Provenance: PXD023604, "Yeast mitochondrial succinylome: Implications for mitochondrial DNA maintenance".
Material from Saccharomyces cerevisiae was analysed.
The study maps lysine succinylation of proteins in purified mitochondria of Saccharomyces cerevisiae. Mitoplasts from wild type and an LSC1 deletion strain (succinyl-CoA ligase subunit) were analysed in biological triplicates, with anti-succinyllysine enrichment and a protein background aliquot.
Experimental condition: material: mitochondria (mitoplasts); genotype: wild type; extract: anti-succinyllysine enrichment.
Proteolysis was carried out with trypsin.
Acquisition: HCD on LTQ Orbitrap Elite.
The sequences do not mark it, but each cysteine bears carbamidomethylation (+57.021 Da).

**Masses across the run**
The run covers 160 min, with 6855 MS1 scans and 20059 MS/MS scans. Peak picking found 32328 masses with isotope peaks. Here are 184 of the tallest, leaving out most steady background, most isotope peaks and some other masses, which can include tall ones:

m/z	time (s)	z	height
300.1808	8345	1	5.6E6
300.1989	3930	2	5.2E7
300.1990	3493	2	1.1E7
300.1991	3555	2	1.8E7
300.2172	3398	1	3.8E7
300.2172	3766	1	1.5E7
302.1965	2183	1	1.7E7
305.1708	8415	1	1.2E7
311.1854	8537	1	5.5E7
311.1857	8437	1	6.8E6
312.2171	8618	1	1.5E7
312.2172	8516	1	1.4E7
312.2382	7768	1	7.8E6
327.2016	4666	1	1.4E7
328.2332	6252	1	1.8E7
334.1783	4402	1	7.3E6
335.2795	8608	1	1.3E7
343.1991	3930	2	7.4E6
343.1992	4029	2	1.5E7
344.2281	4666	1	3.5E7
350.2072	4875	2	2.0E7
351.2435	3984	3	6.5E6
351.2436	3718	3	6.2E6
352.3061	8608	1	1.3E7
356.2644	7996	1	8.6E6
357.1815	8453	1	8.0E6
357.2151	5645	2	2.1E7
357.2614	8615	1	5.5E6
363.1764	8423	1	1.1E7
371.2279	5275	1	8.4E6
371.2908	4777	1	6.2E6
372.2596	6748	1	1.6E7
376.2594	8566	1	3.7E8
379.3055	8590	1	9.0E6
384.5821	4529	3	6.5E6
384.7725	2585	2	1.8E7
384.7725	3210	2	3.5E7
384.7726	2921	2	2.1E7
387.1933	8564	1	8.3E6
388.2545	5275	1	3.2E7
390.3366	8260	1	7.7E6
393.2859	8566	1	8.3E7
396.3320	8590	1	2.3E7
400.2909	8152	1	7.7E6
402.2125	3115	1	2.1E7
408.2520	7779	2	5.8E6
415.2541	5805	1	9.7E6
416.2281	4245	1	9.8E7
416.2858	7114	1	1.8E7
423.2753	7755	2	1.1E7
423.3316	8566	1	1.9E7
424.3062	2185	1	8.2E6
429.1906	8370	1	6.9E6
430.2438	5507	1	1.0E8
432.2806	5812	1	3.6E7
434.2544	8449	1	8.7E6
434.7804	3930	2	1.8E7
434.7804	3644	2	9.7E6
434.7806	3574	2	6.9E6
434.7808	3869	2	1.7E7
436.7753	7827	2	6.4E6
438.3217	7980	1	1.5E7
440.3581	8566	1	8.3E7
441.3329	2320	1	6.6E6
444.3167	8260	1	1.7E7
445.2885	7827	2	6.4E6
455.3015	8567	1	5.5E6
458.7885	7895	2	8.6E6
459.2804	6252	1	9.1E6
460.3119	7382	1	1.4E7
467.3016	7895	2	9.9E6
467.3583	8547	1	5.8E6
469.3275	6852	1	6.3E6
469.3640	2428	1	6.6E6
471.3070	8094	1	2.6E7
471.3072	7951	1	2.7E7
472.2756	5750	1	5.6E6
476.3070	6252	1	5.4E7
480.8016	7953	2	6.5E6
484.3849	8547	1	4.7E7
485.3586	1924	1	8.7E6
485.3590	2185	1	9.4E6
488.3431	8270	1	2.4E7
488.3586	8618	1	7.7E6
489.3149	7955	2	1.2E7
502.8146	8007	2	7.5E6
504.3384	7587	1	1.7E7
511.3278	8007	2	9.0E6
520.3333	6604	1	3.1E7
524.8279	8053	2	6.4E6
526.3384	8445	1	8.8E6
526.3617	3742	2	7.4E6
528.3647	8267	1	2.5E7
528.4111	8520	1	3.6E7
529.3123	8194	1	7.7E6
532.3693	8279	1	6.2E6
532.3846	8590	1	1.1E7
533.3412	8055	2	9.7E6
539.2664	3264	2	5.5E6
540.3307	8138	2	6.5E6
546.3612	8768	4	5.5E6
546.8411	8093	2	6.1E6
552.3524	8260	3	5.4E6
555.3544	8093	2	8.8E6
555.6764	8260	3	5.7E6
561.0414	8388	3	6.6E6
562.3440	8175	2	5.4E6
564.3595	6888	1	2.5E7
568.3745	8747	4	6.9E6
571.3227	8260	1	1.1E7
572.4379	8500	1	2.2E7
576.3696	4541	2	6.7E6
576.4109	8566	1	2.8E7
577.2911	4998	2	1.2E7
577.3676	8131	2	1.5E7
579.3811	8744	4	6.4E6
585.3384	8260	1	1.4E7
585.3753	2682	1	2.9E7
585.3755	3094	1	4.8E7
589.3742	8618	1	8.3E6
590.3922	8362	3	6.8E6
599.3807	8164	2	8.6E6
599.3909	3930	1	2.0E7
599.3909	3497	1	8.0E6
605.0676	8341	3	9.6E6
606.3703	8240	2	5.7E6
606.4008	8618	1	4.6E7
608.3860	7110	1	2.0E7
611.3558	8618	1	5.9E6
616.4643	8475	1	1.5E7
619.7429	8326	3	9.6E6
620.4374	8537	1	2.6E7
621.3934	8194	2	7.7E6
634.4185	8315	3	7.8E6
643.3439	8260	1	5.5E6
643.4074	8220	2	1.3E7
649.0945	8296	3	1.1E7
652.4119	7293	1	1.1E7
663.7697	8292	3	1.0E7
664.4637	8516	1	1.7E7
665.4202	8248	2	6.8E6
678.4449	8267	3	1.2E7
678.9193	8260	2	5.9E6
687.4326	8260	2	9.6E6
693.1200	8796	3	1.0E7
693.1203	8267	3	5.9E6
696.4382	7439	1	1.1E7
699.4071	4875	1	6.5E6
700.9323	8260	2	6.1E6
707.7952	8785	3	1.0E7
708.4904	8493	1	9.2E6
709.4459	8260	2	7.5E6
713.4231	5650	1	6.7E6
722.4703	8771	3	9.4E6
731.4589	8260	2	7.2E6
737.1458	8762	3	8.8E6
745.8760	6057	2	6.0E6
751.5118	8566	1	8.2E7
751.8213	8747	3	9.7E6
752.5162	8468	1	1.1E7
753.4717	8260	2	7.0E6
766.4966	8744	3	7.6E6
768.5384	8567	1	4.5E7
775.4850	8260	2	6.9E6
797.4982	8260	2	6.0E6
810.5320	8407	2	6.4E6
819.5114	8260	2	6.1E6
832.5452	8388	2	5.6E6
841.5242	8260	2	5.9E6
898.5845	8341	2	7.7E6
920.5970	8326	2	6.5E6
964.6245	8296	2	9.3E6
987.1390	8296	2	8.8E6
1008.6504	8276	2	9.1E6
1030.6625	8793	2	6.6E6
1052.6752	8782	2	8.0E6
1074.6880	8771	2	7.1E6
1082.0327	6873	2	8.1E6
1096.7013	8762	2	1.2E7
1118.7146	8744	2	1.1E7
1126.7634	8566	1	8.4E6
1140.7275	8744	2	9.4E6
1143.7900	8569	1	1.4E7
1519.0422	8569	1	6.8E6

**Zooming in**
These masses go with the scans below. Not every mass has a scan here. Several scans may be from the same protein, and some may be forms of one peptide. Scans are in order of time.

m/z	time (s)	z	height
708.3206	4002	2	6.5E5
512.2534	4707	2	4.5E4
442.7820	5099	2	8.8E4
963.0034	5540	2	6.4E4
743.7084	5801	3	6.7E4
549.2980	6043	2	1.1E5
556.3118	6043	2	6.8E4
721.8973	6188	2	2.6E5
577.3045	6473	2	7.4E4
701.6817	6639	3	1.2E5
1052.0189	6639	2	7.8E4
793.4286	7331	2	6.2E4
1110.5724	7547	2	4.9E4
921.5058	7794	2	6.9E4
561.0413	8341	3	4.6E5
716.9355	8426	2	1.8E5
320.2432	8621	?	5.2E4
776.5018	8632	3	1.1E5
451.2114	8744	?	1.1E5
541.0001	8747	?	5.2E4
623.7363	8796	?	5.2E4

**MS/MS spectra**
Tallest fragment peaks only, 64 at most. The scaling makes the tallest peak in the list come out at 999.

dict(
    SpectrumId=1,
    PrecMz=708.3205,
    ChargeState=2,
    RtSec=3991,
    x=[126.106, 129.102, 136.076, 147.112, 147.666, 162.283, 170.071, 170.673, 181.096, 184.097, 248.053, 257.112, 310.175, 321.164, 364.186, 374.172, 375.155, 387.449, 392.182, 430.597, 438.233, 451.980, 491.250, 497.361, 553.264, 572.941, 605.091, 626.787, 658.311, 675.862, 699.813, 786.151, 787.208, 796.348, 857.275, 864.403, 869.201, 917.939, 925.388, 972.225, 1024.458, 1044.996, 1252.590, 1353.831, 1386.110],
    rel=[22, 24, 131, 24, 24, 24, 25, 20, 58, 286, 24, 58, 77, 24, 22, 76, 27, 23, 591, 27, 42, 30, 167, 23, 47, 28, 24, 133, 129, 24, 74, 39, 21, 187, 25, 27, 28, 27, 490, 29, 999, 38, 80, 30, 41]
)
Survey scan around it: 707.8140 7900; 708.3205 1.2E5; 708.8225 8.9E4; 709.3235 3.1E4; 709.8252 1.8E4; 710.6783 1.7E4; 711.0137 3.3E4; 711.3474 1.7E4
Putative peptide: YK(succ)VENEDQYK, 99%
Protein: Cytochrome c oxidase subunit 6, mitochondrial (COX6, P00427)
Peak assignments:
y1 +K	147.112
y2 +Y	310.175
y3 +Q	438.233
y4 +D	553.264
y6 +NE	796.348
y7 +E	925.388
y8 +V	1024.458
y9^2 +K(succ)	626.787
b2 +YK(succ)	392.182
b3 +V	491.250
y1-18	129.102
b2-18	374.172
b2-17	375.155
a2	364.186
imm. Y	136.076

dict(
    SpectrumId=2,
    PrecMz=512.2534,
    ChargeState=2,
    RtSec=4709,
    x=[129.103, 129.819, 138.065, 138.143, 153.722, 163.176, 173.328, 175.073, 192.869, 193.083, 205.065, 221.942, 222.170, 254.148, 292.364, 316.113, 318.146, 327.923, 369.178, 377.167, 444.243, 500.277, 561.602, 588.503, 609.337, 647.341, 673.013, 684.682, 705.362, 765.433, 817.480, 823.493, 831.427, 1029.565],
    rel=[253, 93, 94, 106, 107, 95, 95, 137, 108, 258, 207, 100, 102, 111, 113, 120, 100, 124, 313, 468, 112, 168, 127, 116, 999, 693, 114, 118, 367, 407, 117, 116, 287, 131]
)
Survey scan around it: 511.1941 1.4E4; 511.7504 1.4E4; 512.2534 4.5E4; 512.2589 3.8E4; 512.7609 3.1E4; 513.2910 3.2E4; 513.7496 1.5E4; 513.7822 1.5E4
Putative peptide: KEELFPSSS, 70%; else something unlisted, 30%
Protein: Cytochrome c oxidase subunit 6, mitochondrial (COX6, P00427), if the peptide is right
Peak assignments:
y2 +SS	193.083
y4 +PS	377.167
b4	500.277
b5 +F	647.341
b7 +PS	831.427
y2-18	175.073
b3-18	369.178

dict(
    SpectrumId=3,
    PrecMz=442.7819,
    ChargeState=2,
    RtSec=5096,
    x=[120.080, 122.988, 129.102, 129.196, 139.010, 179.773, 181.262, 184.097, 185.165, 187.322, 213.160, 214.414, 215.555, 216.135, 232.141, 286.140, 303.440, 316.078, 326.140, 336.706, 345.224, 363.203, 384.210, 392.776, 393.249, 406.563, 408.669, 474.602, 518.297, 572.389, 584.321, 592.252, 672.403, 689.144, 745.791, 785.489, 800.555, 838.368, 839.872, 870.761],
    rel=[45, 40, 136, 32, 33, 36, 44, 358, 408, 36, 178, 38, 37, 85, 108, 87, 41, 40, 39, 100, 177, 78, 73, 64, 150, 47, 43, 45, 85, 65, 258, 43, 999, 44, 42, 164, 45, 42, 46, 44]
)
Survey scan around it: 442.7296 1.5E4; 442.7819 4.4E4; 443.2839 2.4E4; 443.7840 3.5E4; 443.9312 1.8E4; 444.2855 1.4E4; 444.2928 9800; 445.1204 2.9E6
Putative peptide: VIK(succ)VLGR, 90%
Protein: Small ribosomal subunit protein eS28A (RPS28A, Q3E7X9) (or a close relative)
Peak assignments:
y2 +GR	232.141
y3 +L	345.224
y5 +K(succ)V	672.403
y5^2	336.706
y6 +I	785.489
y6^2	393.249
b2 +VI	213.160
a2	185.165

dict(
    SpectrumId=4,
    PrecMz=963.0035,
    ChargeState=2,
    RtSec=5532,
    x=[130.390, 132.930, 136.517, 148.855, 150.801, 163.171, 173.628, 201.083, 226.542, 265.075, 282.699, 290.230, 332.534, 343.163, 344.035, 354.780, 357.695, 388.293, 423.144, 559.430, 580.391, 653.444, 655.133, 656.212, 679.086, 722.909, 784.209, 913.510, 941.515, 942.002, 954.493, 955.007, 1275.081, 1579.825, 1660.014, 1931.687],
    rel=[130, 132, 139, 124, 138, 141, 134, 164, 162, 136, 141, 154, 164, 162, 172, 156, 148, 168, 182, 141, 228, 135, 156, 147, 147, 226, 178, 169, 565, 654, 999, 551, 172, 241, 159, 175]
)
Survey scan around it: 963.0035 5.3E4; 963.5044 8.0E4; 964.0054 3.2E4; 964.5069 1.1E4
Putative peptide: no confident match

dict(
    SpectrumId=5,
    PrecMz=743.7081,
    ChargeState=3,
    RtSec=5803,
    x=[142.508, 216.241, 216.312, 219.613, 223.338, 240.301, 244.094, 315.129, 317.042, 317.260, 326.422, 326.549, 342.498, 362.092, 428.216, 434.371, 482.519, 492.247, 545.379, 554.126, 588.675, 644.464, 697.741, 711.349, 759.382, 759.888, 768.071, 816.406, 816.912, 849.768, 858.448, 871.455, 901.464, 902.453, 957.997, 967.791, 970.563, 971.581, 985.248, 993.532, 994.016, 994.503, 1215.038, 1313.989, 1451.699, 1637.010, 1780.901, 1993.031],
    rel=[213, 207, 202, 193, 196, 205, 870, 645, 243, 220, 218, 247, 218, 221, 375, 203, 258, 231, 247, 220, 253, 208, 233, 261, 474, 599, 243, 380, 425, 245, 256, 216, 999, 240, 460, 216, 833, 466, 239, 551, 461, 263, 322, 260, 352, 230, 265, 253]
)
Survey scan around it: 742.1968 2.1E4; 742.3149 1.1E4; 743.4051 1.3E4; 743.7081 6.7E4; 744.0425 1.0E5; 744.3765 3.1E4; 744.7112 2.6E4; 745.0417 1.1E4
Putative peptide: NEALGLNPPHGLDM(ox)HITK(succ)R, 90%
Protein: 30 kDa heat shock protein (HSP30, P25619)
Peak assignments:
y6	901.464
y12^2	759.382
y13^2 +N	816.406
y16^2 +LGL	957.997
y17^2 +A	993.532
b2 +NE	244.094
b3 +A	315.129
b4 +L	428.216
y12^2+i	759.888
y13^2+i	816.912

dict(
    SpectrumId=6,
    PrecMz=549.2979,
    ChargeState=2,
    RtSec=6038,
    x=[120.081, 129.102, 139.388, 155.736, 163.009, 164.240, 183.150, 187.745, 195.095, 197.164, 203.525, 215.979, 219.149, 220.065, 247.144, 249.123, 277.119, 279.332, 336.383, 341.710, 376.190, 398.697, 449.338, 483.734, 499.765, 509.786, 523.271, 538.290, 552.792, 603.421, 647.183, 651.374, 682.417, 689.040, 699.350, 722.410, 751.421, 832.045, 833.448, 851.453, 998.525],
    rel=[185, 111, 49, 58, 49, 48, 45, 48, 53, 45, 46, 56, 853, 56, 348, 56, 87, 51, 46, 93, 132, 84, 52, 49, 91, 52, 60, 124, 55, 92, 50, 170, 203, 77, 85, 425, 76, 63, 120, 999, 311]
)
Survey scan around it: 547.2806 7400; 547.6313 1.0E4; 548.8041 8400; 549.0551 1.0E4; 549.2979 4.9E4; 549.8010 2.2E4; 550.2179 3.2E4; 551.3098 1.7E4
Putative peptide: VFEALK(succ)YK, 60%; else VFEALKYK(succ), 35%
The site of the modification is ambiguous.
Protein: Cytochrome c oxidase subunit 6, mitochondrial (COX6, P00427)
Peak assignments under the best match:
y3 +K(succ)YK	538.290
y4 +L	651.374
y5 +A	722.410
y6 +E	851.453
y7 +F	998.525
y7^2	499.765
b2 +VF	247.144
b3 +E	376.190
y1-18	129.102
y6-18	833.448
a2	219.149
internal-FE-28	249.123
internal-FE	277.119
imm. F	120.081

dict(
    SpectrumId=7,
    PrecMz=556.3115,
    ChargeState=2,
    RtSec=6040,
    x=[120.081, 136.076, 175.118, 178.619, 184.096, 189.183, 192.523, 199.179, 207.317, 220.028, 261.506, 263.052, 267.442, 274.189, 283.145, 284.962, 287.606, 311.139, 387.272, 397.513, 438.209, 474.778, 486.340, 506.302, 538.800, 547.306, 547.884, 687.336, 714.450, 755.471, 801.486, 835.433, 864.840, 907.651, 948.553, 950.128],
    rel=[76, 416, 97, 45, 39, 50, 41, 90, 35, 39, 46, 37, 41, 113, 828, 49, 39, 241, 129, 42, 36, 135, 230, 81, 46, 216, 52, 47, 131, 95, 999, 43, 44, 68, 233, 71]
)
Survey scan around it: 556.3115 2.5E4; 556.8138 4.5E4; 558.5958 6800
Putative peptide: YFSK(succ)VIVR, 99%
Protein: Large ribosomal subunit protein mL53 (MRPL44, P19956)
Peak assignments:
y1 +R	175.118
y2 +V	274.189
y3 +I	387.272
y4 +V	486.340
y5 +K(succ)	714.450
y6 +S	801.486
y7 +F	948.553
y7^2	474.778
b2 +YF	311.139
a2	283.145
parent-18^2	547.306
imm. F	120.081
imm. Y	136.076

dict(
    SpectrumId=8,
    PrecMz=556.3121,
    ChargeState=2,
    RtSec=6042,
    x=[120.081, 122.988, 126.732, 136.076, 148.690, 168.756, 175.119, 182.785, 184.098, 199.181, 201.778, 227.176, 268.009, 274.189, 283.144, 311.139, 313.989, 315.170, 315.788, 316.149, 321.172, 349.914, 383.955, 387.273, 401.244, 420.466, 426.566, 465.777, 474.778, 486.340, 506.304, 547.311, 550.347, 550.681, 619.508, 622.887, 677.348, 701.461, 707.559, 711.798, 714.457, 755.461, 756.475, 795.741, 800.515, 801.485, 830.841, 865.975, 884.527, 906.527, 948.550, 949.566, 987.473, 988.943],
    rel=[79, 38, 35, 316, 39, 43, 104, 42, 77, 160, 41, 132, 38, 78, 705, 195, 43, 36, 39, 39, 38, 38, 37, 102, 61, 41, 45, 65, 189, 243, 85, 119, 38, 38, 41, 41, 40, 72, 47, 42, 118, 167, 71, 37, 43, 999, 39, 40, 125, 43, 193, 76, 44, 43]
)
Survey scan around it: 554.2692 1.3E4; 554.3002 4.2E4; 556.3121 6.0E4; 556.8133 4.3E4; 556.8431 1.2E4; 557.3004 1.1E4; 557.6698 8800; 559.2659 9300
Same precursor as scan 7 and at about the same time. The peaks in common include scan 7's y1, y2, y3, y4, y5, y6, y7 and y7^2.
Putative peptide: YFSK(succ)VIVR, 99%
Protein: Large ribosomal subunit protein mL53 (MRPL44, P19956)
Peak assignments:
y1 +R	175.119
y2 +V	274.189
y3 +I	387.273
y4 +V	486.340
y5 +K(succ)	714.457
y6 +S	801.485
y6^2	401.244
y7 +F	948.550
y7^2	474.778
b2 +YF	311.139
y7-18^2	465.777
a2	283.144
parent-18^2	547.311
internal-SK(succ)	316.149
imm. F	120.081
imm. Y	136.076

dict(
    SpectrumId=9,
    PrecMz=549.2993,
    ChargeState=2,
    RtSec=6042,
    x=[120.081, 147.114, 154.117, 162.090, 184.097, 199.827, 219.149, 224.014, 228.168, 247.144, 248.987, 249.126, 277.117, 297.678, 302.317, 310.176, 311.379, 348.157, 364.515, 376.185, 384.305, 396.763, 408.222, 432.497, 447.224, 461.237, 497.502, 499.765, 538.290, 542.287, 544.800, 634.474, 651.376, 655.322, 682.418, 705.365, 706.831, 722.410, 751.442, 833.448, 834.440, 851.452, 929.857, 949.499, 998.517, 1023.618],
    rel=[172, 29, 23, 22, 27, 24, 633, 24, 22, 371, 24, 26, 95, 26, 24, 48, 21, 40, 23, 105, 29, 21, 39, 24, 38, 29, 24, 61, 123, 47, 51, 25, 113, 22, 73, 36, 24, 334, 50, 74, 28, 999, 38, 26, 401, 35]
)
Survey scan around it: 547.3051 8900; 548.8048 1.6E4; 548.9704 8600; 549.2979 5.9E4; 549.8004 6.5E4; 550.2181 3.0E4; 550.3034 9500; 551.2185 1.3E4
Putative peptide: VFEALK(succ)YK, 98%
Protein: Cytochrome c oxidase subunit 6, mitochondrial (COX6, P00427)
Peak assignments:
y1 +K	147.114
y2 +Y	310.176
y3 +K(succ)	538.290
y4 +L	651.376
y5 +A	722.410
y6 +E	851.452
y7 +F	998.517
y7^2	499.765
b2 +VF	247.144
b3 +E	376.185
b4 +A	447.224
y6-18	833.448
a2	219.149
internal-FE-28	249.126
internal-FE	277.117
internal-FEA	348.157
internal-FEAL	461.237
internal-EALK(succ)	542.287
imm. F	120.081

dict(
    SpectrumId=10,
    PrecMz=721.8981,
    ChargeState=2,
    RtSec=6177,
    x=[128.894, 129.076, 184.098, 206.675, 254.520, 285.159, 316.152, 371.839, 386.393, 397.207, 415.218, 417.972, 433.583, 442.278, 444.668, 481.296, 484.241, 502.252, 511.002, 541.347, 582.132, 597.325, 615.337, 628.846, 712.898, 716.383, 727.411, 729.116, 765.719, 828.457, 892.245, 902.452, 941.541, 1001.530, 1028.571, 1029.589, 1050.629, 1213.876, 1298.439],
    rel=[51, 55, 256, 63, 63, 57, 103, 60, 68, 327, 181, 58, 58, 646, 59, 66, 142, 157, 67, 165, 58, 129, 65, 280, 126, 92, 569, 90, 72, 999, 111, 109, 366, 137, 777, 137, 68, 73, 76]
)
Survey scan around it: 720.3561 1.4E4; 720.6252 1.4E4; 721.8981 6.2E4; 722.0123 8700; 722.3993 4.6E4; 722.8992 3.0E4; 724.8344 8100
Putative peptide: VSK(succ)SITGEVPGIR, 99%
Protein: 30 kDa heat shock protein (HSP30, P25619)
Peak assignments:
y4	442.278
y5 +V	541.347
y7 +GE	727.411
y8 +T	828.457
y9 +I	941.541
y10 +S	1028.571
y11^2 +K(succ)	628.846
b3 +VSK(succ)	415.218
b4 +S	502.252
b5 +I	615.337
b6 +T	716.383
b8 +GE	902.452
b3-18	397.207
b4-18	484.241
b5-18	597.325
parent-18^2	712.898
internal-SK(succ)	316.152

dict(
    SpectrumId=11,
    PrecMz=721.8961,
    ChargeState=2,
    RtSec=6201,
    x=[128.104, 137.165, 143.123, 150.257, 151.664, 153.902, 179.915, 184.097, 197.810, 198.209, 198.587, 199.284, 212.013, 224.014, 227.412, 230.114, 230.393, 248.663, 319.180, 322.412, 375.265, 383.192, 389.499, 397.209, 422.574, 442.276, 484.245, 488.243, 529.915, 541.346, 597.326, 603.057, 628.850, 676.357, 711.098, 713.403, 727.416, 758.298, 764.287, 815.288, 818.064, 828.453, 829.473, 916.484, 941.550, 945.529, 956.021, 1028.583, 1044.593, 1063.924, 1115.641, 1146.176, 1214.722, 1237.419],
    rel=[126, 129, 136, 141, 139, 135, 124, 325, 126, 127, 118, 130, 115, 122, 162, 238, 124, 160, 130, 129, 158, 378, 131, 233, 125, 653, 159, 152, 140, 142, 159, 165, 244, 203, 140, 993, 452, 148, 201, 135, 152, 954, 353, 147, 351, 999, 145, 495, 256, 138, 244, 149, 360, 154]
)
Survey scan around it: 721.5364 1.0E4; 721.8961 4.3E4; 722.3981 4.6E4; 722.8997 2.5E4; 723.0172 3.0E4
The same precursor as scan 10 and at about the same time. Shared peaks include that scan's y4, y5, y7, y8, y9, y10 and y11^2.
Putative peptide: VSK(succ)SITGEVPGIR, 99%
Protein: 30 kDa heat shock protein (HSP30, P25619)
Peak assignments:
y4	442.276
y5 +V	541.346
y7 +GE	727.416
y8 +T	828.453
y9 +I	941.550
y10 +S	1028.583
y11^2 +K(succ)	628.850
b3-18	397.209
b4-18	484.245
b5-18	597.326

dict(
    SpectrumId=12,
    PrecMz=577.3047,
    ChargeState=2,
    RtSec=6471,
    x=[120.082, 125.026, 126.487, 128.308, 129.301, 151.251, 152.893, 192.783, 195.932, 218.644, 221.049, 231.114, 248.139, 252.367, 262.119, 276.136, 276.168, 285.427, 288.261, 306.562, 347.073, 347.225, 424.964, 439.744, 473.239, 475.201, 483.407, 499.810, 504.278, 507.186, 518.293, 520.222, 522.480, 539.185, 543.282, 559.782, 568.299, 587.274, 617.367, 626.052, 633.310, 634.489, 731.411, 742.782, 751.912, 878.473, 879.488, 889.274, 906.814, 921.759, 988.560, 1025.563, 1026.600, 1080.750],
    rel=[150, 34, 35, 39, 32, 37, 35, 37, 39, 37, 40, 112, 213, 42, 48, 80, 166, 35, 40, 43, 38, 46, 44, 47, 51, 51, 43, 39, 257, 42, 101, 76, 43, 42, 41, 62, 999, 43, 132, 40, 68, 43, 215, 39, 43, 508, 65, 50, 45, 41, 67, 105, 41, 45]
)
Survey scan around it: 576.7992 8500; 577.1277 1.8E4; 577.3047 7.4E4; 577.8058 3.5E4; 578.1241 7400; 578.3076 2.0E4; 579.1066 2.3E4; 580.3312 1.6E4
Putative peptide: QFFNLK(succ)TR, 99%
Protein: 30 kDa heat shock protein (HSP30, P25619)
Peak assignments:
y2 +TR	276.168
y3 +K(succ)	504.278
y4 +L	617.367
y5 +N	731.411
y6 +F	878.473
y6^2	439.744
b2 +QF	276.136
b4-17	520.222
b5-17	633.310
a2	248.139
parent-18^2	568.299
internal-FN	262.119
imm. F	120.082

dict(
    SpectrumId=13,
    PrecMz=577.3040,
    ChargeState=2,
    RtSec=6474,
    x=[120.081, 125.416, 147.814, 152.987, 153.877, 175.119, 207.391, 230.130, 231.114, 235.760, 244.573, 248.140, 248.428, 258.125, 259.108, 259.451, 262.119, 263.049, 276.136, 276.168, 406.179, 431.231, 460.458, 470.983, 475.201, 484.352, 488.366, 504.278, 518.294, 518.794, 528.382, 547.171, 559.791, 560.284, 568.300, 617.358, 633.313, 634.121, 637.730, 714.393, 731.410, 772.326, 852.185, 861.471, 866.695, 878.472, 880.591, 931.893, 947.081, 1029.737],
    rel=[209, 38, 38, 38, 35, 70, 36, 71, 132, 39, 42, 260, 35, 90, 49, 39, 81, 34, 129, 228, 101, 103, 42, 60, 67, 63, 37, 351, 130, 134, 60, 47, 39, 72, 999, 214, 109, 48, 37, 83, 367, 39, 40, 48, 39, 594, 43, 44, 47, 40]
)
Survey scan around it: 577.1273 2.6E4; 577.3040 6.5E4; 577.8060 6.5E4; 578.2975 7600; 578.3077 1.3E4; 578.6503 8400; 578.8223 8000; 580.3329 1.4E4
Same precursor as scan 12 and at about the same time. Shared peaks include scan 12's b2, y2, y3, y4, y5 and y6.
Putative peptide: QFFNLK(succ)TR, 99%
Protein: 30 kDa heat shock protein (HSP30, P25619)
Peak assignments:
y1 +R	175.119
y2 +T	276.168
y3 +K(succ)	504.278
y4 +L	617.358
y5 +N	731.410
y6 +F	878.472
b2 +QF	276.136
y6-17^2	431.231
b2-18	258.125
b2-17	259.108
b3-17	406.179
b5-17	633.313
a2	248.140
parent-18^2	568.300
internal-FN	262.119
imm. F	120.081

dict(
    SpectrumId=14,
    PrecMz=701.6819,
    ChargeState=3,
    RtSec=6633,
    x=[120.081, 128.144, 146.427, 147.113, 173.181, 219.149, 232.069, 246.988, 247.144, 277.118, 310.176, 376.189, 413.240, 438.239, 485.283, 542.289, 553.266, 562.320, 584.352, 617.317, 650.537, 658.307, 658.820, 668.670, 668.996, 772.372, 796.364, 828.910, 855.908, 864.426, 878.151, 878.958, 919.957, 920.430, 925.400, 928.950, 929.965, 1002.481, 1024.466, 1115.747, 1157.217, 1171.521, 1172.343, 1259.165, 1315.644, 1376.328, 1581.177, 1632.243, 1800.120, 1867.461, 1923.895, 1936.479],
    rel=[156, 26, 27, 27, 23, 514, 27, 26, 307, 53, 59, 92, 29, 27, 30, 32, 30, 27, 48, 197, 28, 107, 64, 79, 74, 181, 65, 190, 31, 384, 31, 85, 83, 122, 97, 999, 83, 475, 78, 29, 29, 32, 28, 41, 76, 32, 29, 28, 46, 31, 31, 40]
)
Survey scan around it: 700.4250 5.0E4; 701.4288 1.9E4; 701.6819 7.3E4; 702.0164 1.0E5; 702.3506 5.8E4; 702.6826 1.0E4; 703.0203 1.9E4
Against scan 1, this peptide measures about 687.40 Da heavier. Recurring here: that scan's y1, y2, y3, y4, y7 and y8.
Putative peptide: VFEALK(succ)YKVENEDQYK, 95%
Protein: Cytochrome c oxidase subunit 6, mitochondrial (COX6, P00427)
Peak assignments:
y1 +K	147.113
y2 +Y	310.176
y3 +Q	438.239
y4 +D	553.266
y7 +ENE	925.400
y8 +V	1024.466
y10^2 +YK	658.307
y11^2 +K(succ)	772.372
y12^2 +L	828.910
y13^2 +A	864.426
y14^2 +E	928.950
y15^2 +F	1002.481
b2 +VF	247.144
b3 +E	376.189
y13-17^2	855.908
y14-18^2	919.957
y14-17^2	920.430
b5-18	542.289
a2	219.149
internal-FE	277.118
internal-ALK(succ)	413.240
imm. F	120.081

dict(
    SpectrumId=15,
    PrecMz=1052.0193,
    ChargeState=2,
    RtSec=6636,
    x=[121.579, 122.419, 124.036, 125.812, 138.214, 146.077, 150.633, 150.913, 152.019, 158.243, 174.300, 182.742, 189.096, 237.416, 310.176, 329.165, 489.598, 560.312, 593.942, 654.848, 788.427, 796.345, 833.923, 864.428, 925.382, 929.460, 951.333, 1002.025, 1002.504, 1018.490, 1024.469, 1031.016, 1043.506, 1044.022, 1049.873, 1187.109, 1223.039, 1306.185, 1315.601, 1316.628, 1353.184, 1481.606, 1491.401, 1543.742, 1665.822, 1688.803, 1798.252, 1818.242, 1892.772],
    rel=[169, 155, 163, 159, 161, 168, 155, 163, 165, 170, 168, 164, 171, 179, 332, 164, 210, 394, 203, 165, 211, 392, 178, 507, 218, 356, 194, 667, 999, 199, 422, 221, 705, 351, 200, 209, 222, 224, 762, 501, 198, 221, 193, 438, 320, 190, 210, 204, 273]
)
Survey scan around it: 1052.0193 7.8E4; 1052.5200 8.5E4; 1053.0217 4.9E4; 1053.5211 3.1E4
Same neutral mass as scan 14, in a different charge state and at about the same time. Shared peaks include that scan's y2, y7, y8 and y13^2.
Putative peptide: VFEALK(succ)YKVENEDQYK, 98%
Protein: Cytochrome c oxidase subunit 6, mitochondrial (COX6, P00427)
Peak assignments:
y2 +YK	310.176
y6	796.345
y7 +E	925.382
y8 +V	1024.469
y10 +YK	1315.601
y11 +K(succ)	1543.742
y13^2 +AL	864.428
b5	560.312
b6 +K(succ)	788.427
b13	1665.822
parent-17^2	1043.506

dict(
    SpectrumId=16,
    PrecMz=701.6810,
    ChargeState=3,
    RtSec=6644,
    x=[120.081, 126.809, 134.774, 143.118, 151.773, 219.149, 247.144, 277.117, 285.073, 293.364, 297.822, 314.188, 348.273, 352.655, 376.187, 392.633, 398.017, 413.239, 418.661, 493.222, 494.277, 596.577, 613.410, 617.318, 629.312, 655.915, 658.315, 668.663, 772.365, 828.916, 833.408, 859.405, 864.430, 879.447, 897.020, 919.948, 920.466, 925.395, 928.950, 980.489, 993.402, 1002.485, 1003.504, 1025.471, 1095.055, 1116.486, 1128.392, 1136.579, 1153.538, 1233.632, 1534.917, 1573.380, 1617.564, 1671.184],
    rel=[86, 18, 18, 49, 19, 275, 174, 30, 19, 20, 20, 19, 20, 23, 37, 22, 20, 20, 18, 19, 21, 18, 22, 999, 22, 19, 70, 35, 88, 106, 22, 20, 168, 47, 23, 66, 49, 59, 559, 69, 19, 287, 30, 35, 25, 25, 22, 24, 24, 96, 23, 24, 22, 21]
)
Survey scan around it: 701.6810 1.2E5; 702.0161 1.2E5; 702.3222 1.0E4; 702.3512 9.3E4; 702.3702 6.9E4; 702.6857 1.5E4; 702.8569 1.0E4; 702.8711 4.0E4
Same precursor as scan 14 and at about the same time. Recurring here: that scan's b3, y7, y10^2, y11^2, y12^2, y13^2, y14^2 and y15^2.
Putative peptide: VFEALK(succ)YKVENEDQYK, 90%; else VFEALKYK(succ)VENEDQYK, 5%
The site of the modification is ambiguous.
Protein: Cytochrome c oxidase subunit 6, mitochondrial (COX6, P00427)
Peak assignments under the best match:
y7	925.395
y10^2 +YKV	658.315
y11^2 +K(succ)	772.365
y12^2 +L	828.916
y13^2 +A	864.430
y14^2 +E	928.950
y15^2 +F	1002.485
y15^3	668.663
b2 +VF	247.144
b3 +E	376.187
b13^2	833.408
y14-18^2	919.948
a2	219.149
internal-FE	277.117
internal-ALK(succ)	413.239
imm. F	120.081

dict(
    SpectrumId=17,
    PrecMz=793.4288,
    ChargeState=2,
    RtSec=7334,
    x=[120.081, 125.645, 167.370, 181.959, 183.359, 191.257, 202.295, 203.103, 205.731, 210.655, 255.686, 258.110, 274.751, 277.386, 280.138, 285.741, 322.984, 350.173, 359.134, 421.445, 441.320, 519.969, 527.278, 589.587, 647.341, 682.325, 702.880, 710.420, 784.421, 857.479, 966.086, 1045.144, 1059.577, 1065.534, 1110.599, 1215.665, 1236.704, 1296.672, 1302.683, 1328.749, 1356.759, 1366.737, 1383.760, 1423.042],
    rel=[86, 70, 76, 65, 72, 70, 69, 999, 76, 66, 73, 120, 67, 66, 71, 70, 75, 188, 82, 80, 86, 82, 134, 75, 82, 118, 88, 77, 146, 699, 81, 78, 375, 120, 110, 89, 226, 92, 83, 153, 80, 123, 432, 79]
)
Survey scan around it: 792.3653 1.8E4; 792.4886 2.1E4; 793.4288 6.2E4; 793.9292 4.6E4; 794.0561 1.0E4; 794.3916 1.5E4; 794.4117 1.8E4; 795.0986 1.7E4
Putative peptide: QELGVPLKEELFPS, 75%; else something unlisted, 25%
Protein: Cytochrome c oxidase subunit 6, mitochondrial (COX6, P00427), if the peptide is right
Peak assignments:
y2 +PS	203.103
y3 +F	350.173
y9	1059.577
y11 +GV	1215.665
y12 +L	1328.749
b2 +QE	258.110
b5 +LGV	527.278
b11	1236.704
b12 +F	1383.760
b12-17	1366.737
parent-18^2	784.421
imm. F	120.081

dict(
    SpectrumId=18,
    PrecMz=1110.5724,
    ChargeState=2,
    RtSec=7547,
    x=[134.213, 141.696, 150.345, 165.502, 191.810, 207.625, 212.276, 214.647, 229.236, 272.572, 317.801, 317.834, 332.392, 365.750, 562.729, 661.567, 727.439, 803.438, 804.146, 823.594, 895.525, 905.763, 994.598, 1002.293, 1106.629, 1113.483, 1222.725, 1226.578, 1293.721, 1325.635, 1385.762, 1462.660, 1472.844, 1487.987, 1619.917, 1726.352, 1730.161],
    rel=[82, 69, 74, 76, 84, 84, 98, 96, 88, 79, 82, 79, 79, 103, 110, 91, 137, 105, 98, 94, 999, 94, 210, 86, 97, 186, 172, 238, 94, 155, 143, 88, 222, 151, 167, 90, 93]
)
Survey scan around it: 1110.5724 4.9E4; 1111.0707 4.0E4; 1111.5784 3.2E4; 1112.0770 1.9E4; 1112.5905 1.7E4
Putative peptide: VLNNCFSYDLVPAPAVIEKA, 90%
Protein: Cytochrome c oxidase subunit 6, mitochondrial (COX6, P00427)
Peak assignments:
y7	727.439
y9 +PA	895.525
y10 +V	994.598
y12 +DL	1222.725
y13 +Y	1385.762
b9	1113.483
b10 +L	1226.578
b11 +V	1325.635

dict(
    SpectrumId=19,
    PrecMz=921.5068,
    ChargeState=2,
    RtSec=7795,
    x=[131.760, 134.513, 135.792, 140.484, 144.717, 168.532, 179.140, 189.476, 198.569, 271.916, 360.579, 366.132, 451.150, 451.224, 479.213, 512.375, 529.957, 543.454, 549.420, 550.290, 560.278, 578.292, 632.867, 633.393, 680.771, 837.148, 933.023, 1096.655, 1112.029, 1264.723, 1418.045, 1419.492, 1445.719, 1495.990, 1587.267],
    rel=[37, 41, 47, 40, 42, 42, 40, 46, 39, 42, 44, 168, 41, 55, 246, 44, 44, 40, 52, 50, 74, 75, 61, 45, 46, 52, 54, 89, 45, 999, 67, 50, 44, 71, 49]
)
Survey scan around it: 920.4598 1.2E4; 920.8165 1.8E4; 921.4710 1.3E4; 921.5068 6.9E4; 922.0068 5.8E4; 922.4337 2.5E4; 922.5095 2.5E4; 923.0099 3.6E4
Putative peptide: SYDLVPAPAVIEK(succ)ALR, 40%; else something unlisted, 60%
Protein: Cytochrome c oxidase subunit 6, mitochondrial (COX6, P00427), if the peptide is right
Peak assignments:
y9	1096.655
y11 +PA	1264.723
y11^2	632.867
b3 +SYD	366.132
b4 +L	479.213
b5 +V	578.292
b5-18	560.278
a5	550.290

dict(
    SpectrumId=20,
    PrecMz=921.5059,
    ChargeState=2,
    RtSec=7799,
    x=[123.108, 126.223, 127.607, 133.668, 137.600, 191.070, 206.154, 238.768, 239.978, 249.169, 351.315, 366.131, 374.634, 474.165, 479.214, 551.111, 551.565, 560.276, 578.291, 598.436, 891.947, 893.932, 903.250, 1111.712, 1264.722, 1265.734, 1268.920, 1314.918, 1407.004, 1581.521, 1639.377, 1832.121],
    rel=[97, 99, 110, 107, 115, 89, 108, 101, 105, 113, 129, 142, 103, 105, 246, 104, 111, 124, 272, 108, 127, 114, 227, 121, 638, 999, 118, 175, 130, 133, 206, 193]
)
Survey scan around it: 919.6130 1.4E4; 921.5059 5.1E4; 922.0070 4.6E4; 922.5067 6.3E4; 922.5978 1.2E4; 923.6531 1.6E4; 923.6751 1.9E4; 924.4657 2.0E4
Putative peptide: SYDLVPAPAVIEK(succ)ALR, 40%; else something unlisted, 60%
Protein: Cytochrome c oxidase subunit 6, mitochondrial (COX6, P00427), if the peptide is right
Peak assignments:
y11	1264.722
b3 +SYD	366.131
b4 +L	479.214
b5 +V	578.291
b5-18	560.276

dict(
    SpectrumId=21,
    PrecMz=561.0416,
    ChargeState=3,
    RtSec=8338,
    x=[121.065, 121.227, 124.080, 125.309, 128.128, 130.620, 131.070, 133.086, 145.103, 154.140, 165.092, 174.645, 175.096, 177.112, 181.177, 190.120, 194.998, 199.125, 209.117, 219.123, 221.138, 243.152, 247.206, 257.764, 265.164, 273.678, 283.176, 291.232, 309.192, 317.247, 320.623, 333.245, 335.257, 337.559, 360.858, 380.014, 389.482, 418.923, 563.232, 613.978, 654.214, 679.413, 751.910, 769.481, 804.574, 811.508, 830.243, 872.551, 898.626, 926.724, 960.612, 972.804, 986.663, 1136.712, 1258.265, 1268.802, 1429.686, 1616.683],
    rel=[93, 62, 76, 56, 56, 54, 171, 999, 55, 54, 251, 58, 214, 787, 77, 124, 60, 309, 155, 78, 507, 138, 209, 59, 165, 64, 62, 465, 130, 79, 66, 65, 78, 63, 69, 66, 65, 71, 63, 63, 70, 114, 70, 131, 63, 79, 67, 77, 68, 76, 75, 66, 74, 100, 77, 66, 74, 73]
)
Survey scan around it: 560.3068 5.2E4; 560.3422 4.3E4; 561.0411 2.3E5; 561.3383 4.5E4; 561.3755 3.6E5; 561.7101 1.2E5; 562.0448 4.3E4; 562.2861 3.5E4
Putative peptide: no peptide assigned

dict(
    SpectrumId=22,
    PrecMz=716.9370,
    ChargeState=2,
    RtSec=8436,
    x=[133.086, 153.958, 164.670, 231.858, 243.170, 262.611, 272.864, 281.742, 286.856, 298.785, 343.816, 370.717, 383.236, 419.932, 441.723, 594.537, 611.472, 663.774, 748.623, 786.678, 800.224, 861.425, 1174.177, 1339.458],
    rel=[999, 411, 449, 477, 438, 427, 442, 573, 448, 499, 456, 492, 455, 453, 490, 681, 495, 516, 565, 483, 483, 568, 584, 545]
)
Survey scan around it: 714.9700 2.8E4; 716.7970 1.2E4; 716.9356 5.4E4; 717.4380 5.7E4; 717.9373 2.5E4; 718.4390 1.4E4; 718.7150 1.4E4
Putative peptide: no confident match

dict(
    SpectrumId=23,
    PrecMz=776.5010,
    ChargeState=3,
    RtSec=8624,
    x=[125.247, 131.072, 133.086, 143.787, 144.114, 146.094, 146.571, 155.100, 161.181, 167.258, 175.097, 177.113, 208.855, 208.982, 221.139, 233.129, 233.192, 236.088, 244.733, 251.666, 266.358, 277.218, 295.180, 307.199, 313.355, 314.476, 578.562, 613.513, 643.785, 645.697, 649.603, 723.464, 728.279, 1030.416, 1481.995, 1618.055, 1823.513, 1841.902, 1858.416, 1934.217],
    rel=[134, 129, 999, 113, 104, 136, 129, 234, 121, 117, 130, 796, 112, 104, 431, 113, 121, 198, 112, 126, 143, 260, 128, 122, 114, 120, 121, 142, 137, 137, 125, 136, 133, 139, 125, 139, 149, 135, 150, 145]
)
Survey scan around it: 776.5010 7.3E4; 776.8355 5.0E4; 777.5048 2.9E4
Putative peptide: unknown

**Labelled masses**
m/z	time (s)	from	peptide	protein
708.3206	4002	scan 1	YK(succ)VENEDQYK	COX6
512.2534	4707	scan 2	KEELFPSSS (uncertain)	COX6, if the peptide is right
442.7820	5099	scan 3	VIK(succ)VLGR	RPS28A (or a close relative)
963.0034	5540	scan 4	unknown	-
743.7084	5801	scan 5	NEALGLNPPHGLDM(ox)HITK(succ)R	HSP30
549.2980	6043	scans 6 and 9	VFEALK(succ)YK	COX6
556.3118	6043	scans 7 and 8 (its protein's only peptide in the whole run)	YFSK(succ)VIVR	MRPL44 (rests on one peptide)
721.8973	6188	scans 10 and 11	VSK(succ)SITGEVPGIR	HSP30
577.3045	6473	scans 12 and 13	QFFNLK(succ)TR	HSP30
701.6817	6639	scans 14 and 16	VFEALK(succ)YKVENEDQYK	COX6
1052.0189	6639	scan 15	VFEALK(succ)YKVENEDQYK	COX6
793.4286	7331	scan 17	QELGVPLKEELFPS (uncertain)	COX6, if the peptide is right
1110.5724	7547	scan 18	VLNNCFSYDLVPAPAVIEKA	COX6
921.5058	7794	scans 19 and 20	SYDLVPAPAVIEK(succ)ALR (only a guess)	COX6, if the peptide is right
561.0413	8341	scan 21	unknown	-
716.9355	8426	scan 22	unknown	-
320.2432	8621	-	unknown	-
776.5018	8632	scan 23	unknown	-
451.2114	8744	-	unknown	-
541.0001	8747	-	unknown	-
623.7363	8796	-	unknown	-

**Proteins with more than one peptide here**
- Scans 1, 6, 9, 14, 15, 16 and 18: 4 peptides of Cytochrome c oxidase subunit 6, mitochondrial (COX6, P00427). These scans cover residues 72-91 and 107-122 of its 148 residues. Scans 2, 17, 19 and 20 may belong here too.
- Scans 5, 10, 11, 12 and 13: 3 peptides of 30 kDa heat shock protein (HSP30, P25619). These scans cover residues 12-30, 103-115 and 205-212 of its 332 residues.